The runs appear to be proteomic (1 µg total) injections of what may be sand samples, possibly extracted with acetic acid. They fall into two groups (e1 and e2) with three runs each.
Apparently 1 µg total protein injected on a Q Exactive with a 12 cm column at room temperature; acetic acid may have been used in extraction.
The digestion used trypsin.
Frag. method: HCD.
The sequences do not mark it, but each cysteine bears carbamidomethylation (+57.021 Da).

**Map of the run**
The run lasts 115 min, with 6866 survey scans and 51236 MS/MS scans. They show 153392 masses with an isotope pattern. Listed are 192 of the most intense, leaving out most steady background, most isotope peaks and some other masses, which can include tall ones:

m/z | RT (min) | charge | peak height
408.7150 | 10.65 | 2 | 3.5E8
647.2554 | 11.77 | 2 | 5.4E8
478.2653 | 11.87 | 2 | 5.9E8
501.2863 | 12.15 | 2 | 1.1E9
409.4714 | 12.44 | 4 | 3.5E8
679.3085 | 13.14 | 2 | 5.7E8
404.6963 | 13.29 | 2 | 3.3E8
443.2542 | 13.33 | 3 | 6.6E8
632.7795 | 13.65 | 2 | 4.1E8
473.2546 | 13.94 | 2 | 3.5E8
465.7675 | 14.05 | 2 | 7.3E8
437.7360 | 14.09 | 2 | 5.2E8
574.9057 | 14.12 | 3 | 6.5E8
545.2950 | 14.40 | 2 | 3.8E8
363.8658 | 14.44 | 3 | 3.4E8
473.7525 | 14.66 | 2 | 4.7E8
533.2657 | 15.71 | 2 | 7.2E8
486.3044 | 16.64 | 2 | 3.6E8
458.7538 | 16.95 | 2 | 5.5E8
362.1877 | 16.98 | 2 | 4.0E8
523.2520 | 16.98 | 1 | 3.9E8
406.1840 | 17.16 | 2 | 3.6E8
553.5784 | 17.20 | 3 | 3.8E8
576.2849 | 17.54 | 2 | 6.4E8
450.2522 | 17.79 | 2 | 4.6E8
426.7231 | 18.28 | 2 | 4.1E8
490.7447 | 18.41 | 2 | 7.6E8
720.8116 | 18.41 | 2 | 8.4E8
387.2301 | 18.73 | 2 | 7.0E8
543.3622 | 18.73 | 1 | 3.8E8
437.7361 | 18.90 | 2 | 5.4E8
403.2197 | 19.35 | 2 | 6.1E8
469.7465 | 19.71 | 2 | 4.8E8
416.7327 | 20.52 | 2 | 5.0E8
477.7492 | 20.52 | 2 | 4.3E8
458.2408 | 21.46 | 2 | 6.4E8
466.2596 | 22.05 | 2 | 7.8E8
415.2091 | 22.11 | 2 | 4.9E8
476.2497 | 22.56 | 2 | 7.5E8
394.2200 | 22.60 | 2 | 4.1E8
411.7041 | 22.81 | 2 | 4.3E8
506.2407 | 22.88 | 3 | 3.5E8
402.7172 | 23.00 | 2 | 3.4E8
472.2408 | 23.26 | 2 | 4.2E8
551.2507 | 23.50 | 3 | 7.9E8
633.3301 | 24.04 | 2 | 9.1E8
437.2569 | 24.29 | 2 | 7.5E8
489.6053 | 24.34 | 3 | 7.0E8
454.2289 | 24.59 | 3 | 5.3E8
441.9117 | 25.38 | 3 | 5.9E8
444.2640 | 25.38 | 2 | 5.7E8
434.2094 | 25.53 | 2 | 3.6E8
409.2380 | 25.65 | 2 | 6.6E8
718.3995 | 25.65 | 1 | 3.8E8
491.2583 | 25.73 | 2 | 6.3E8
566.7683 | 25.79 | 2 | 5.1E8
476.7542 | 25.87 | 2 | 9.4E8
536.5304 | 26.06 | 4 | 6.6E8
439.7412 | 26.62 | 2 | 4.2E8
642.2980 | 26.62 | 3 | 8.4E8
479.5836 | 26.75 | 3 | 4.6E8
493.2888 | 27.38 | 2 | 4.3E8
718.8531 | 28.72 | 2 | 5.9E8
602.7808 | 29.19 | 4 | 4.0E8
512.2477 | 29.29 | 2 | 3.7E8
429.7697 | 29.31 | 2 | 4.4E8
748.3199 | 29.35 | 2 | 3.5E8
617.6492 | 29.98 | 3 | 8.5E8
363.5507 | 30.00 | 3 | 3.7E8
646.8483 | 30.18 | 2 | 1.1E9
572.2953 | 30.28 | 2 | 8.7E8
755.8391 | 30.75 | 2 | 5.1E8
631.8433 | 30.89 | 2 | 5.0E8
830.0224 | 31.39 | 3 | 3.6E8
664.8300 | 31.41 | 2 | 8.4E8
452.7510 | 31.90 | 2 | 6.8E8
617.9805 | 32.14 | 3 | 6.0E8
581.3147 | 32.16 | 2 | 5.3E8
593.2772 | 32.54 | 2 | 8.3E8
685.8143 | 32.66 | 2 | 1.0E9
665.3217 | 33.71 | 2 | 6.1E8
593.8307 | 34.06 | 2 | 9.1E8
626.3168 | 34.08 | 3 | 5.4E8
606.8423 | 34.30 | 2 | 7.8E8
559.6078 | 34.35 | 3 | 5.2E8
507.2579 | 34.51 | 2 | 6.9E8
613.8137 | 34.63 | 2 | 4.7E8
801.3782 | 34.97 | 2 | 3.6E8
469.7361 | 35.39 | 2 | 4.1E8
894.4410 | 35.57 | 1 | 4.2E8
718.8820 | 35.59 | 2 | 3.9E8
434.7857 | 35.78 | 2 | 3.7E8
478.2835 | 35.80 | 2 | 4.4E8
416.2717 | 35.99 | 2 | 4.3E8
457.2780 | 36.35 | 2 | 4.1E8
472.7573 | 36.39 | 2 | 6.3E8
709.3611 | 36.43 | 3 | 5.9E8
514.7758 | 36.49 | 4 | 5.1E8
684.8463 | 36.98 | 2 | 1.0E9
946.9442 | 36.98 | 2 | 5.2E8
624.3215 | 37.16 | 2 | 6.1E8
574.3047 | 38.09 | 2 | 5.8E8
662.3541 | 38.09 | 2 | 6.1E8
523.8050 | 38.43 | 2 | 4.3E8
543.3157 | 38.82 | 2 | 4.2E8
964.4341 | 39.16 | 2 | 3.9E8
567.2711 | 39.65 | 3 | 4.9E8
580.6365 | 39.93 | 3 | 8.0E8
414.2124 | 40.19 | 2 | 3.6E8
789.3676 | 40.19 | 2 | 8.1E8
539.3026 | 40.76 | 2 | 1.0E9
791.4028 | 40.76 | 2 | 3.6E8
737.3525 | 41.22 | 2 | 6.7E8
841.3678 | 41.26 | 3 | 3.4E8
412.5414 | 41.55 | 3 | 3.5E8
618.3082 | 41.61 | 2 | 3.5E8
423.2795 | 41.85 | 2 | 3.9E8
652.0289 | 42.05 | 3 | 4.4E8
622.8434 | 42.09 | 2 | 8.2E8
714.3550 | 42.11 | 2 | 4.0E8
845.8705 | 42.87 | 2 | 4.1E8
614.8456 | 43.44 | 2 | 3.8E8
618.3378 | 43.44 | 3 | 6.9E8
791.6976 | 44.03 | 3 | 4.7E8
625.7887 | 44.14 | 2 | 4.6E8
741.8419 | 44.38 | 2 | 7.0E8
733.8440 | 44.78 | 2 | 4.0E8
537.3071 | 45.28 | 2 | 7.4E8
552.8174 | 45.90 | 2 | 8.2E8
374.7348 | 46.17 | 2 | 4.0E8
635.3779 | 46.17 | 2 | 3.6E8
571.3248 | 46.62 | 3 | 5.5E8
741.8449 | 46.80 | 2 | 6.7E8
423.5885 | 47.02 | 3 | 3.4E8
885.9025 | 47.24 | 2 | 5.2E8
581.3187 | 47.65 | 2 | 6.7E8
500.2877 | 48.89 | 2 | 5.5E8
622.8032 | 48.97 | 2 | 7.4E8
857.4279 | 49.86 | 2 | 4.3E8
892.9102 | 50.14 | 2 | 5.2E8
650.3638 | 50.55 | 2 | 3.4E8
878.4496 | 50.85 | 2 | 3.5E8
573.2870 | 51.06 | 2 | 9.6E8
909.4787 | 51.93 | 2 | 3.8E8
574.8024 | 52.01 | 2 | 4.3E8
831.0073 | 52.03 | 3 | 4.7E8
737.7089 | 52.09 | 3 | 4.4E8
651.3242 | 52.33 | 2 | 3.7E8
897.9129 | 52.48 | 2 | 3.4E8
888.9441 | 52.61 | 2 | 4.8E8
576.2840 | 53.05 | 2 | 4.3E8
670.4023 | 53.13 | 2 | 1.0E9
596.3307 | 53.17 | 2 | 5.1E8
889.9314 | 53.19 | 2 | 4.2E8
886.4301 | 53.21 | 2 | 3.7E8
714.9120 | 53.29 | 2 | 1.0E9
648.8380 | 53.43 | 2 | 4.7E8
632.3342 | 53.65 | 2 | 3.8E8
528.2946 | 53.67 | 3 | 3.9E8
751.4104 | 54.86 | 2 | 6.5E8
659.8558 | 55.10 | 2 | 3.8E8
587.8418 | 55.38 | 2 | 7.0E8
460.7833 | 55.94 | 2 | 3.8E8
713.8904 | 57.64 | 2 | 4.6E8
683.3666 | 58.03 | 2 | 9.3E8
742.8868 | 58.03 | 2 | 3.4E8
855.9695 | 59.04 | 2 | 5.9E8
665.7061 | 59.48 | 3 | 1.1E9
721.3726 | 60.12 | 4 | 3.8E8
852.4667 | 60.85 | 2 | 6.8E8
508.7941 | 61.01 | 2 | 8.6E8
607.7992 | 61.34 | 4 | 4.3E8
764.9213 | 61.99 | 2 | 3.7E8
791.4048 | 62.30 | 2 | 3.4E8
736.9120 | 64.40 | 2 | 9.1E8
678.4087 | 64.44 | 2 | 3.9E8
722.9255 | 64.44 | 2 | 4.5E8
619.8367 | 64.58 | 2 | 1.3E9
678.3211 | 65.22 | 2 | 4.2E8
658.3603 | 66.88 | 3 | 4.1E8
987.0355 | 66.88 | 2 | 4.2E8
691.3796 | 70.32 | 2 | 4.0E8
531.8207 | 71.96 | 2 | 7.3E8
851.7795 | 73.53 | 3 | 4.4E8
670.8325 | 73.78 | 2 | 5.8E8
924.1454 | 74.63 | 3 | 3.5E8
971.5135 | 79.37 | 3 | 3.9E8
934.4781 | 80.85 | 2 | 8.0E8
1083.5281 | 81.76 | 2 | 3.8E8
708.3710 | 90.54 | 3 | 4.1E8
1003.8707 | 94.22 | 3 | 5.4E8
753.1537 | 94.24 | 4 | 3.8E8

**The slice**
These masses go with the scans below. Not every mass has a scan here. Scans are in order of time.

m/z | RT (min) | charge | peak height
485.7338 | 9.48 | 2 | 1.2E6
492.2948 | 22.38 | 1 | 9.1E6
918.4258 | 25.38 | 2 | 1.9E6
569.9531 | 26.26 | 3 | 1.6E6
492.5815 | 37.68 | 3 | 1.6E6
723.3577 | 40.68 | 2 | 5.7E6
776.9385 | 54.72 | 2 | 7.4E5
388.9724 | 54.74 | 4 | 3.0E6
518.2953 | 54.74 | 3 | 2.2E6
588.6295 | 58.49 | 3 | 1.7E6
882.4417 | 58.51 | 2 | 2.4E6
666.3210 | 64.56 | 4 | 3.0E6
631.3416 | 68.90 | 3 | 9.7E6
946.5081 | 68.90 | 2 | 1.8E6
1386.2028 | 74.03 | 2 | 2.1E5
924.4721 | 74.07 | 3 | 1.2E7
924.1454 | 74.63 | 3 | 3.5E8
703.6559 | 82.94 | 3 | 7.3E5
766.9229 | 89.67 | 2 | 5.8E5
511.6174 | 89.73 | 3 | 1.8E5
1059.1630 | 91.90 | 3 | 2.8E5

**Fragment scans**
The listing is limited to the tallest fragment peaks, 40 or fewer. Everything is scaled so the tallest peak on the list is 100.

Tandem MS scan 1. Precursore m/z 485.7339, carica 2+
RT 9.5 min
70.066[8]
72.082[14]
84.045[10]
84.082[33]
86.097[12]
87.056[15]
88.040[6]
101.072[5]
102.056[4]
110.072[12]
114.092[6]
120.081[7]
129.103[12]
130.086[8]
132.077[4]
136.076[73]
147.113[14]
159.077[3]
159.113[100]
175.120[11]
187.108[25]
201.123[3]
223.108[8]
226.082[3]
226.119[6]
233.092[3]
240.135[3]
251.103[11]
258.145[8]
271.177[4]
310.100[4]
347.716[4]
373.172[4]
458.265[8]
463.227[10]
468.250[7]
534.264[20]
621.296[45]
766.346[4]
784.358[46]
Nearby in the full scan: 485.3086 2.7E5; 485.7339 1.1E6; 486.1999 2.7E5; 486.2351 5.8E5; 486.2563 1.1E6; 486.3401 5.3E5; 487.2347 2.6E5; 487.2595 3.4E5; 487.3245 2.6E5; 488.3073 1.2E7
Fragment annotation: y1 (175.120), y4 (463.227), y5 (534.264), y6 (621.296), y7 (784.358), b2 (187.108), y7-H2O (766.346), a2 (159.113), internal SA (159.077), internal YS-CO (223.108), internal YS-H2O (233.092), internal YS (251.103), Imm-V (72.082), Imm-N (87.056), Imm-Y (136.076)
Peptide call: SVYSASNSR
Estimated probability: 99%

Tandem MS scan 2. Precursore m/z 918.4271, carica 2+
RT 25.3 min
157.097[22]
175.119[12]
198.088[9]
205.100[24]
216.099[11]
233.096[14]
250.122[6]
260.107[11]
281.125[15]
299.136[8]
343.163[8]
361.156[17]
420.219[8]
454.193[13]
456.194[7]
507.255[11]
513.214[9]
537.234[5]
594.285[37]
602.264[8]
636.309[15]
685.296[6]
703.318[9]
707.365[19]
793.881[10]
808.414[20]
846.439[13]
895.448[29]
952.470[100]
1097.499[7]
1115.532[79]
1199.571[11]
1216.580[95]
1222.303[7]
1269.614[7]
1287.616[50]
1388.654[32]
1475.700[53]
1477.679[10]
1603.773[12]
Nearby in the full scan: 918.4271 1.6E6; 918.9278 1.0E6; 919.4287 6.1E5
Fragment annotation: y1 (175.119), y4 (420.219), y5 (507.255), y6 (594.285), y7 (707.365), y8 (808.414), y9 (895.448), y10 (952.470), y11 (1115.532), y12 (1216.580), y13 (1287.616), y14 (1388.654), y15 (1475.700), y16 (1603.773), b2 (233.096), b3 (361.156), y13-H2O (1269.614), b6-H2O (602.264), a2 (205.100), internal QS-H2O (198.088), internal QS (216.099), internal MQ (260.107)
Peptide call: TMQSTATYGSTISSGTSR
Estimated probability: 99%

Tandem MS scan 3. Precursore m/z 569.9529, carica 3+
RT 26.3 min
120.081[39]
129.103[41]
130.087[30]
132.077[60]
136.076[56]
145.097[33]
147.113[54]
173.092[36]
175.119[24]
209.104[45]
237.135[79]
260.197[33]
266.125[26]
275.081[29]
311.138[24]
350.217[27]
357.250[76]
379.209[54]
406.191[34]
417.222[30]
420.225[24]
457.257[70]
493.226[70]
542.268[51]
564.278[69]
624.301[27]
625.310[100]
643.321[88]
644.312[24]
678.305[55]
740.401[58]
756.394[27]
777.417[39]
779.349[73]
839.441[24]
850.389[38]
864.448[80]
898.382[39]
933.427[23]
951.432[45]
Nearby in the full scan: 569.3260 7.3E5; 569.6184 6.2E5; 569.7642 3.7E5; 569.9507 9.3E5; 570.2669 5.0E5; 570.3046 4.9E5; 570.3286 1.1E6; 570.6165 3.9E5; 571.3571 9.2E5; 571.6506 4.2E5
Fragment annotation: y1 (147.113), y4 (406.191), y5 (493.226), y7 (678.305), y8 (779.349), y9 (850.389), y10 (951.432), b2 (209.104), b3 (266.125), b4 (379.209), b5 (542.268), b6 (643.321), b7 (756.394), y1-H2O (129.103), y1-NH3 (130.087), y10-H2O (933.427), b6-H2O (625.310), b8-H2O (839.441), b8-H2O²⁺ (420.225), internal TA-CO (145.097), internal TA (173.092), Imm-Y (136.076)
Peptide call: HAGLYTLTATNASGSDK isolated at M+1
Estimated probability: 99%

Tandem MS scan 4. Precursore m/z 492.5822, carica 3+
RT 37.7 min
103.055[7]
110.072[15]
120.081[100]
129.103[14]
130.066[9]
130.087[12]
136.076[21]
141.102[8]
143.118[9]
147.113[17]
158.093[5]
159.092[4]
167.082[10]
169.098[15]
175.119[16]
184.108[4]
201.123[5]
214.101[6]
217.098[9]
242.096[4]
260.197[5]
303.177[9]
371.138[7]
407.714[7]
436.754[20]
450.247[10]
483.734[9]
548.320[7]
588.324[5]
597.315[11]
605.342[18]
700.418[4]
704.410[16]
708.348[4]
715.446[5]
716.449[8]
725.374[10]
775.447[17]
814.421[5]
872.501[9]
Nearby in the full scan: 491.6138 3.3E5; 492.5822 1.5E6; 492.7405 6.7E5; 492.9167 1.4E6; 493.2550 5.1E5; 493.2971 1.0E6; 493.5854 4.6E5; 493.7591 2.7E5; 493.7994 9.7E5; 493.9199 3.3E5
Fragment annotation: y1 (147.113), y2 (260.197), y1-H2O (129.103), y1-NH3 (130.087), Imm-H (110.072), Imm-F (120.081), Imm-W (159.092)
Peptide call: FNSSNHLEWTIK
Estimated probability: 60%
Also possible: something unlisted (40%)

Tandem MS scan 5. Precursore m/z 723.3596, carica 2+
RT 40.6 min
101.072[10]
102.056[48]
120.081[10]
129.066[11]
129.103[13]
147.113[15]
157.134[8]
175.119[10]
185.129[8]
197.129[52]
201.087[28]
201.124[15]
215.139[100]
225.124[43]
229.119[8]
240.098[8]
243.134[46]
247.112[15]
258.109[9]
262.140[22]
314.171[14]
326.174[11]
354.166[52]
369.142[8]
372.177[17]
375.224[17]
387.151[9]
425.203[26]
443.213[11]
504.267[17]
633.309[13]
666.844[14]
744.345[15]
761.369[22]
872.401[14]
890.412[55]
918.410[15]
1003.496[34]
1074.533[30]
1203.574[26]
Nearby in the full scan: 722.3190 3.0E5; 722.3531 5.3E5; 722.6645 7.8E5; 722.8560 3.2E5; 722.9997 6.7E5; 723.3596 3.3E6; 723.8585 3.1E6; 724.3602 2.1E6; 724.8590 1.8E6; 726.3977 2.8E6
Fragment annotation: y1 (147.113), y2 (262.140), y3 (375.224), y4 (504.267), y5 (633.309), y6 (761.369), y7 (890.412), y8 (1003.496), y9 (1074.533), y10 (1203.574), b2 (243.134), b3 (372.177), b4 (443.213), y1-H2O (129.103), y6-NH3 (744.345), y7-H2O (872.401), b2-H2O (225.124), b3-H2O (354.166), b4-H2O (425.203), a1 (102.056), a2 (215.139), internal AL-CO (157.134), internal AL (185.129), internal EA (201.087), internal LD-CO (201.124), internal LD (229.119), internal EQ-H2O (240.098), internal EQ (258.109), internal LEA (314.171), internal EQE-H2O (369.142), internal EQE (387.151), Imm-Q (101.072)
Peptide call: ELEALEQEELDK
Estimated probability: 90%

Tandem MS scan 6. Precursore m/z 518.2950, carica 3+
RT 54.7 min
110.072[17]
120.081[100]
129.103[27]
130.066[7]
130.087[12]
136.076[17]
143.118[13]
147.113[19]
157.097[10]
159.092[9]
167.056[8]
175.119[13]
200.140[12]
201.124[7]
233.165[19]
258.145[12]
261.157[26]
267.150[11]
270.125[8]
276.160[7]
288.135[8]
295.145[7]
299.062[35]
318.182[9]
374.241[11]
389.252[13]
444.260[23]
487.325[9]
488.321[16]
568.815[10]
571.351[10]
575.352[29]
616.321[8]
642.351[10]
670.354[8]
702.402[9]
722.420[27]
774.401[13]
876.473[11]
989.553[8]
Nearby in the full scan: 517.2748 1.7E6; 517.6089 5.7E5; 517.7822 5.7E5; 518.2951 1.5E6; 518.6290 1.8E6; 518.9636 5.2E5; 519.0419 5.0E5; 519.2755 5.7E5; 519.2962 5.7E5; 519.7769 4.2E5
Fragment annotation: y1 (147.113), y2 (261.157), y3 (374.241), y4 (487.325), y7 (876.473), y8 (989.553), y9²⁺ (568.815), y10²⁺ (642.351), b2 (157.097), y1-NH3 (130.087), a2 (129.103), internal FF-CO (267.150), internal FF (295.145), internal GLF (318.182), Imm-H (110.072), Imm-F (120.081)
Peptide call: VGLFFLDHHLINK
Estimated probability: 99%

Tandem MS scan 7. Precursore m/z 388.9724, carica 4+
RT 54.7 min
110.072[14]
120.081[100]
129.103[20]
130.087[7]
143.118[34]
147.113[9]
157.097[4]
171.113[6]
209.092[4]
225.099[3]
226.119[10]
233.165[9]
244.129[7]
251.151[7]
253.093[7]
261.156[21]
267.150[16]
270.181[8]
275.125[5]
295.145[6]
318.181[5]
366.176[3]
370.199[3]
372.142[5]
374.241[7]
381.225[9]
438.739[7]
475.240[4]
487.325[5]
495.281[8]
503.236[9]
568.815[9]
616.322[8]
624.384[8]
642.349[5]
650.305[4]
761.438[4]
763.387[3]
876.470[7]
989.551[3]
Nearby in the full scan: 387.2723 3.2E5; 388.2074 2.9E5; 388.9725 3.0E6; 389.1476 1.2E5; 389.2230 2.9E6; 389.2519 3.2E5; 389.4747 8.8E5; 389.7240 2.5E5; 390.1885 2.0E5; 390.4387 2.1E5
The same neutral mass as scan 6, at another charge and at about the same time. The peaks in common include scan 6's y1, y2, y3, y4, y7, y8, y9²⁺ and y10²⁺.
Fragment annotation: y1 (147.113), y2 (261.156), y3 (374.241), y4 (487.325), y5 (624.384), y6 (761.438), y6²⁺ (381.225), y7 (876.470), y7²⁺ (438.739), y8 (989.551), y8²⁺ (495.281), y9²⁺ (568.815), y10²⁺ (642.349), b2 (157.097), b3 (270.181), y1-NH3 (130.087), y2-NH3 (244.129), a2 (129.103), internal GL-CO (143.118), internal GL (171.113), internal DH-CO (225.099), internal HL (251.151), internal DH (253.093), internal FF-CO (267.150), internal HH (275.125), internal FF (295.145), internal GLF (318.181), internal LDH (366.176), internal LDHH (503.236), Imm-H (110.072), Imm-F (120.081)
Peptide call: VGLFFLDHHLINK
Estimated probability: 99%

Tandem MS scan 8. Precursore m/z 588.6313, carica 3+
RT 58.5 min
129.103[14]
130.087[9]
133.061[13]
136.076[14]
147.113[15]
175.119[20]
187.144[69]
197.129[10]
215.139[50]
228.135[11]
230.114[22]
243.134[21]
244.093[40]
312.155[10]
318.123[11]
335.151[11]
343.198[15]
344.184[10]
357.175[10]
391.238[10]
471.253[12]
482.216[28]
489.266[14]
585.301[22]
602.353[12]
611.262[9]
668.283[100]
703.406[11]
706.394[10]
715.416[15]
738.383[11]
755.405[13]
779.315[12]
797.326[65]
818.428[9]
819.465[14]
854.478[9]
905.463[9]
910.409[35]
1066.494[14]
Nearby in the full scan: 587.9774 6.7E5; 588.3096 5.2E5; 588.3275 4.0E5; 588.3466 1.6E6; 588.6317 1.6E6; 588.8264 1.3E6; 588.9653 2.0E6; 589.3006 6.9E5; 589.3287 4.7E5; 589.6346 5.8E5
Fragment annotation: y1 (175.119), y2 (335.151), y3 (482.216), y4 (611.262), y5 (668.283), y6 (797.326), y7 (910.409), y9 (1066.494), b2 (230.114), b3 (343.198), b4 (471.253), b5 (585.301), b7 (755.405), b8 (854.478), y2-NH3 (318.123), y6-H2O (779.315), b7-NH3 (738.383), internal LE-CO (215.139), internal NI (228.135), internal LE (243.134)
Peptide call: TQLQNIGVLEGEFCR
Estimated probability: 99%

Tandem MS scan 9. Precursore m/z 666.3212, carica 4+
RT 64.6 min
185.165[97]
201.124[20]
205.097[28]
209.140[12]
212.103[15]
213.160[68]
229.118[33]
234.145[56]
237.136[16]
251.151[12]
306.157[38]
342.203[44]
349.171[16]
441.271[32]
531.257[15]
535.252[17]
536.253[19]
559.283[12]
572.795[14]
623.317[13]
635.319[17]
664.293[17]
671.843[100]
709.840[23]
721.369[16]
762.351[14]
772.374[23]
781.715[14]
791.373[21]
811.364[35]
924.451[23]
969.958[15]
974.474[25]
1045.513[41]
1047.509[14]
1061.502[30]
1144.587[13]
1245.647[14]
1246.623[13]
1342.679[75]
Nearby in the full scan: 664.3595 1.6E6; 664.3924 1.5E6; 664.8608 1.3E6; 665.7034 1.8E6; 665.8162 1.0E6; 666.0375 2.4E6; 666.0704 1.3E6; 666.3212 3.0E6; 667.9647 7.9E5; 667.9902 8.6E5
Fragment annotation: y2 (234.145), y3 (349.171), y4 (535.252), y5 (664.293), y6 (811.364), y7 (924.451), y8 (1061.502), y8²⁺ (531.257), y12²⁺ (709.840), y13²⁺ (791.373), b2 (205.097), internal PAH (306.157), y4 13C (536.253)
Peptide call: GFNPAHVGEGLYGNSVHIFEWDSK isolated at M+2
Estimated probability: 85%
Also possible: something unlisted (15%)

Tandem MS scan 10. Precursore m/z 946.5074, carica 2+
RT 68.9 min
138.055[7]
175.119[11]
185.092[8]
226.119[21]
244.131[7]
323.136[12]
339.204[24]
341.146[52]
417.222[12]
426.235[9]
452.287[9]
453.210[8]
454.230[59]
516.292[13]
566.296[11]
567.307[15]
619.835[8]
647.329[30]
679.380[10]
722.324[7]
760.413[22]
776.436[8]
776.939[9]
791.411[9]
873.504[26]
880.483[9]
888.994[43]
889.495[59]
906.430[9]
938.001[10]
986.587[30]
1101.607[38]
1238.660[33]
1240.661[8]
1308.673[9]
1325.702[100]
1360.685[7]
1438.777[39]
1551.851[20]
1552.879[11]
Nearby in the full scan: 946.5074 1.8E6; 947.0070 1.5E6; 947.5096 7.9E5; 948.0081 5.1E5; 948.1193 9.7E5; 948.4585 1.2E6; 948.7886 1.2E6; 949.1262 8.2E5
Fragment annotation: y1 (175.119), y3 (417.222), y4 (516.292), y5 (647.329), y6 (760.413), y7 (873.504), y8 (986.587), y9 (1101.607), y10 (1238.660), y10²⁺ (619.835), y11 (1325.702), y12 (1438.777), y13 (1551.851), y13²⁺ (776.436), y15²⁺ (888.994), b3 (341.146), b4 (454.230), b5 (567.307), b7 (791.411), b8 (906.430), y11-NH3 (1308.673), y15-NH3²⁺ (880.483), b3-H2O (323.136), a2 (185.092), a4 (426.235), precursor-NH3²⁺ (938.001), internal PQ (226.119), internal PQL (339.204), internal PQLI (452.287), internal ISHD (453.210), y13²⁺ 13C (776.939), y15²⁺ 13C (889.495)
Peptide call: DPQLISHDILIMVNQR
Estimated probability: 99%

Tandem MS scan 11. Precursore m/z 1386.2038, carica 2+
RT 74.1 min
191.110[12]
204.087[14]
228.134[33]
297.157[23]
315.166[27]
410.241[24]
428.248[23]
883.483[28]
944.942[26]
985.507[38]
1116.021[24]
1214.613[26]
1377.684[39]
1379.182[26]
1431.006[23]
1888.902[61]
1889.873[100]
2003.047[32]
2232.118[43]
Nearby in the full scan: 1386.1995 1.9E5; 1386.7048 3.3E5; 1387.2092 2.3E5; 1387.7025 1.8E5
Fragment annotation: y8 (985.507), y16 (1888.902), y16²⁺ (944.942), y19²⁺ (1116.021), b2 (228.134), b3 (315.166), b4 (428.248), b8 (883.483), b3-H2O (297.157), b4-H2O (410.241), precursor-NH3²⁺ (1377.684)
Peptide call: VQSLLN[+0.9840]NIPFSSQEIDRFESVYGK
Estimated probability: 30%
Also possible: VQSLLNN[+0.9840]IPFSSQEIDRFESVYGK (10%); something unlisted (60%)
The site of the modification is ambiguous.

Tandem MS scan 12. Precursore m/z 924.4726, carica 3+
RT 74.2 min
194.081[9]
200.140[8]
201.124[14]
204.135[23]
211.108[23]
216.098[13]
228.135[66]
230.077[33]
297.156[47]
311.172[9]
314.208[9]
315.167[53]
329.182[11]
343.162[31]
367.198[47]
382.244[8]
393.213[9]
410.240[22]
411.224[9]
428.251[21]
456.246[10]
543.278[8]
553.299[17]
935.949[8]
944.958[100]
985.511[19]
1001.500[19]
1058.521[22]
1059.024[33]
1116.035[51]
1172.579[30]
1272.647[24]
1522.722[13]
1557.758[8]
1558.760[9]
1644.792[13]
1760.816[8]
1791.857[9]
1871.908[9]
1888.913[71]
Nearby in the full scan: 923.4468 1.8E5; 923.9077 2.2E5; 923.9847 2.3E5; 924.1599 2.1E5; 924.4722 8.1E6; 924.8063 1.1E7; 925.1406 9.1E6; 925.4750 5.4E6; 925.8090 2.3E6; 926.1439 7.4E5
Fragment annotation: y2 (204.135), y3 (367.198), y5 (553.299), y8 (985.511), y13 (1557.758), y14 (1644.792), y15 (1791.857), y16 (1888.913), y16²⁺ (944.958), y17²⁺ (1001.500), y18²⁺ (1058.521), y19²⁺ (1116.035), y20²⁺ (1172.579), y22²⁺ (1272.647), b2 (228.135), b3 (315.167), b4 (428.251), y16-H2O²⁺ (935.949), b2-NH3 (211.108), b3-H2O (297.156), b4-H2O (410.240), b4-NH3 (411.224), a2 (200.140), internal SL (201.124), internal QS (216.098), internal N[+0.9840]N (230.077), internal QSL-H2O (311.172), internal SLL (314.208), internal QSL (329.182), internal LN[+0.9840]N (343.162), internal LLN[+0.9840]N (456.246), y18²⁺ 13C (1059.024), y13 13C (1558.760)
Peptide call: VQSLLN[+0.9840]NIPFSSQEIDRFESVYGK
Estimated probability: 75%
Also possible: VQSLLNN[+0.9840]IPFSSQEIDRFESVYGK (20%)
The site of the modification is ambiguous.

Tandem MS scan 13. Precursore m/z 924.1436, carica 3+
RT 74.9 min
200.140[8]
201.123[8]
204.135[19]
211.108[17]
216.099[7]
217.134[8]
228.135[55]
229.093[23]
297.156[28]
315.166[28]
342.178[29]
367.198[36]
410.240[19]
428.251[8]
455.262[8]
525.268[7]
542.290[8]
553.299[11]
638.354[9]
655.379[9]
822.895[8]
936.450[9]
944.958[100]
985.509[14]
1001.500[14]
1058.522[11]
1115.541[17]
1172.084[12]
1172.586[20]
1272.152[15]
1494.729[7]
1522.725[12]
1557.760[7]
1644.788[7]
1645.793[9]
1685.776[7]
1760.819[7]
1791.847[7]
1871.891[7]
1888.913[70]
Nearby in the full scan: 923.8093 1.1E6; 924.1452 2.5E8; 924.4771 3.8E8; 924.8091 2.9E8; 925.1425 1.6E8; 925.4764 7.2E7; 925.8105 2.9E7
Fragment annotation: y2 (204.135), y3 (367.198), y5 (553.299), y8 (985.509), y14 (1644.788), y14²⁺ (822.895), y15 (1791.847), y16 (1888.913), y16²⁺ (944.958), y17²⁺ (1001.500), y18²⁺ (1058.522), y19²⁺ (1115.541), y20²⁺ (1172.084), y22²⁺ (1272.152), b2 (228.135), b3 (315.166), b4 (428.251), b6 (655.379), y16-NH3 (1871.891), y16-NH3²⁺ (936.450), b2-NH3 (211.108), b3-H2O (297.156), b4-H2O (410.240), b6-NH3 (638.354), a2 (200.140), internal SL (201.123), internal QS (216.099), internal NN (229.093), internal LNN (342.178), internal LLNN (455.262), y20²⁺ 13C (1172.586), y14 13C (1645.793)
Peptide call: VQSLLNNIPFSSQEIDRFESVYGK
Estimated probability: 99%

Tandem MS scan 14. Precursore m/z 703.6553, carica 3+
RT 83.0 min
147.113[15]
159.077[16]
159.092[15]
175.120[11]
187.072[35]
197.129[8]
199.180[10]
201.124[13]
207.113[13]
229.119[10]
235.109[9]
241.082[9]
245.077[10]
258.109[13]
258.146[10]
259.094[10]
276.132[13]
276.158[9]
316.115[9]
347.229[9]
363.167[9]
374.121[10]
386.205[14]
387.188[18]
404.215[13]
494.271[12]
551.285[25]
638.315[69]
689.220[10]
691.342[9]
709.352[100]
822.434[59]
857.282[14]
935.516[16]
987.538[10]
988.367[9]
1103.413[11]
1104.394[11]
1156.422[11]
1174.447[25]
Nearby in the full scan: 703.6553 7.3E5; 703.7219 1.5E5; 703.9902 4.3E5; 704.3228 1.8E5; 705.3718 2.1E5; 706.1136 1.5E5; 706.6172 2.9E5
Fragment annotation: y1 (147.113), y2 (276.158), y3 (404.215), y4 (551.285), y5 (638.315), y6 (709.352), y7 (822.434), y8 (935.516), b2 (187.072), b3 (258.109), b9 (988.367), b10 (1103.413), b11 (1174.447), y2-H2O (258.146), y3-H2O (386.205), y3-NH3 (387.188), y6-H2O (691.342), b8-H2O (857.282), b11-H2O (1156.422), a2 (159.077), internal DL-CO (201.124), internal SF-CO (207.113), internal DL (229.119), internal SF (235.109), internal EE-H2O (241.082), internal DE (245.077), internal EE (259.094), internal EAD (316.115), internal SFQ (363.167), internal DEE (374.121)
Peptide call: GEADEEEDLDALLASFQEK
Estimated probability: 99%

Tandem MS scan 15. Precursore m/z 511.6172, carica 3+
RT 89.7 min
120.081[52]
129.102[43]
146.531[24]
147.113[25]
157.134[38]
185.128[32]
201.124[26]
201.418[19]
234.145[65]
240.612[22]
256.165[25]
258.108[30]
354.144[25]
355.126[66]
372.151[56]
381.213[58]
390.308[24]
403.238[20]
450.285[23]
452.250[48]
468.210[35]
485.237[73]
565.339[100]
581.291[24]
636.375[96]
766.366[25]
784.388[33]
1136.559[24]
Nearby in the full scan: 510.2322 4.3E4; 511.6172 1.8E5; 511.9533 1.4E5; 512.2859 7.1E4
Fragment annotation: y1 (147.113), y2 (234.145), y3 (381.213), y4 (452.250), y5 (565.339), y6 (636.375), b2 (258.108), b3 (372.151), b4 (485.237), b7 (784.388), y1-H2O (129.102), b3-H2O (354.144), b3-NH3 (355.126), b4-NH3 (468.210), b5-NH3 (581.291), b7-H2O (766.366), internal IA-CO (157.134), internal IA (185.128), internal ALA (256.165), Imm-F (120.081)
Peptide call: QENLIADLALAFSK
Estimated probability: 99%

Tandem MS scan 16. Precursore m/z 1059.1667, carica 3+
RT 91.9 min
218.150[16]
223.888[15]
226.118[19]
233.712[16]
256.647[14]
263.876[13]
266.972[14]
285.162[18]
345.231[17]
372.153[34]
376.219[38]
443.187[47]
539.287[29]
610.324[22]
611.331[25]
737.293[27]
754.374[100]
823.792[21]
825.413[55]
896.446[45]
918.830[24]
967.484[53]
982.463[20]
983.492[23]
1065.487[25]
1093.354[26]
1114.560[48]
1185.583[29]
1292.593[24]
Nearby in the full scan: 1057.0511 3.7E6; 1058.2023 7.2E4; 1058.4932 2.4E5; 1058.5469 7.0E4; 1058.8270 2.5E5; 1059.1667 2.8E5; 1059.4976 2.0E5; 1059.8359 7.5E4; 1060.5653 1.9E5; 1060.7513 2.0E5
Fragment annotation: y2 (218.150), y4 (376.219), y5 (539.287), y6 (610.324), y8 (754.374), y9 (825.413), y10 (896.446), y11 (967.484), y12 (1114.560), y13 (1185.583), b3 (372.153), b4 (443.187), b6 (737.293), y6 13C (611.331)
Peptide call: NEQAMYGPFFGSLGVTSAMAFAAAGSAYGTAK isolated at M+2
Estimated probability: 90%

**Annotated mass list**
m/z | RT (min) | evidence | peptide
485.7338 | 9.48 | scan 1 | SVYSASNSR
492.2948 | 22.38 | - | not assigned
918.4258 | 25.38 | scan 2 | TMQSTATYGSTISSGTSR
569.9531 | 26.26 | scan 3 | HAGLYTLTATNASGSDK isolated at M+1
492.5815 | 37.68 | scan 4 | FNSSNHLEWTIK (uncertain)
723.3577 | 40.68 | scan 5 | ELEALEQEELDK
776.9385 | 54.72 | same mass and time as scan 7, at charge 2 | VGLFFLDHHLINK
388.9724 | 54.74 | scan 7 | VGLFFLDHHLINK
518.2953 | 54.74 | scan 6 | VGLFFLDHHLINK
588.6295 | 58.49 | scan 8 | TQLQNIGVLEGEFCR
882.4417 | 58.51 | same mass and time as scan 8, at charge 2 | TQLQNIGVLEGEFCR
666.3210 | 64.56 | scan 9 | GFNPAHVGEGLYGNSVHIFEWDSK isolated at M+2
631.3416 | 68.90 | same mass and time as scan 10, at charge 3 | DPQLISHDILIMVNQR
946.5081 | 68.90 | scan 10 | DPQLISHDILIMVNQR
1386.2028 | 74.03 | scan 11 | VQSLLN[+0.9840]NIPFSSQEIDRFESVYGK (only a guess)
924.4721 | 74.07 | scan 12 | VQSLLN[+0.9840]NIPFSSQEIDRFESVYGK (site uncertain)
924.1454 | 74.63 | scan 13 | VQSLLNNIPFSSQEIDRFESVYGK
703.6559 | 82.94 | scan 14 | GEADEEEDLDALLASFQEK
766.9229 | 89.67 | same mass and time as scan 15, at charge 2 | QENLIADLALAFSK
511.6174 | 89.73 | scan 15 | QENLIADLALAFSK
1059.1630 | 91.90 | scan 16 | NEQAMYGPFFGSLGVTSAMAFAAAGSAYGTAK isolated at M+2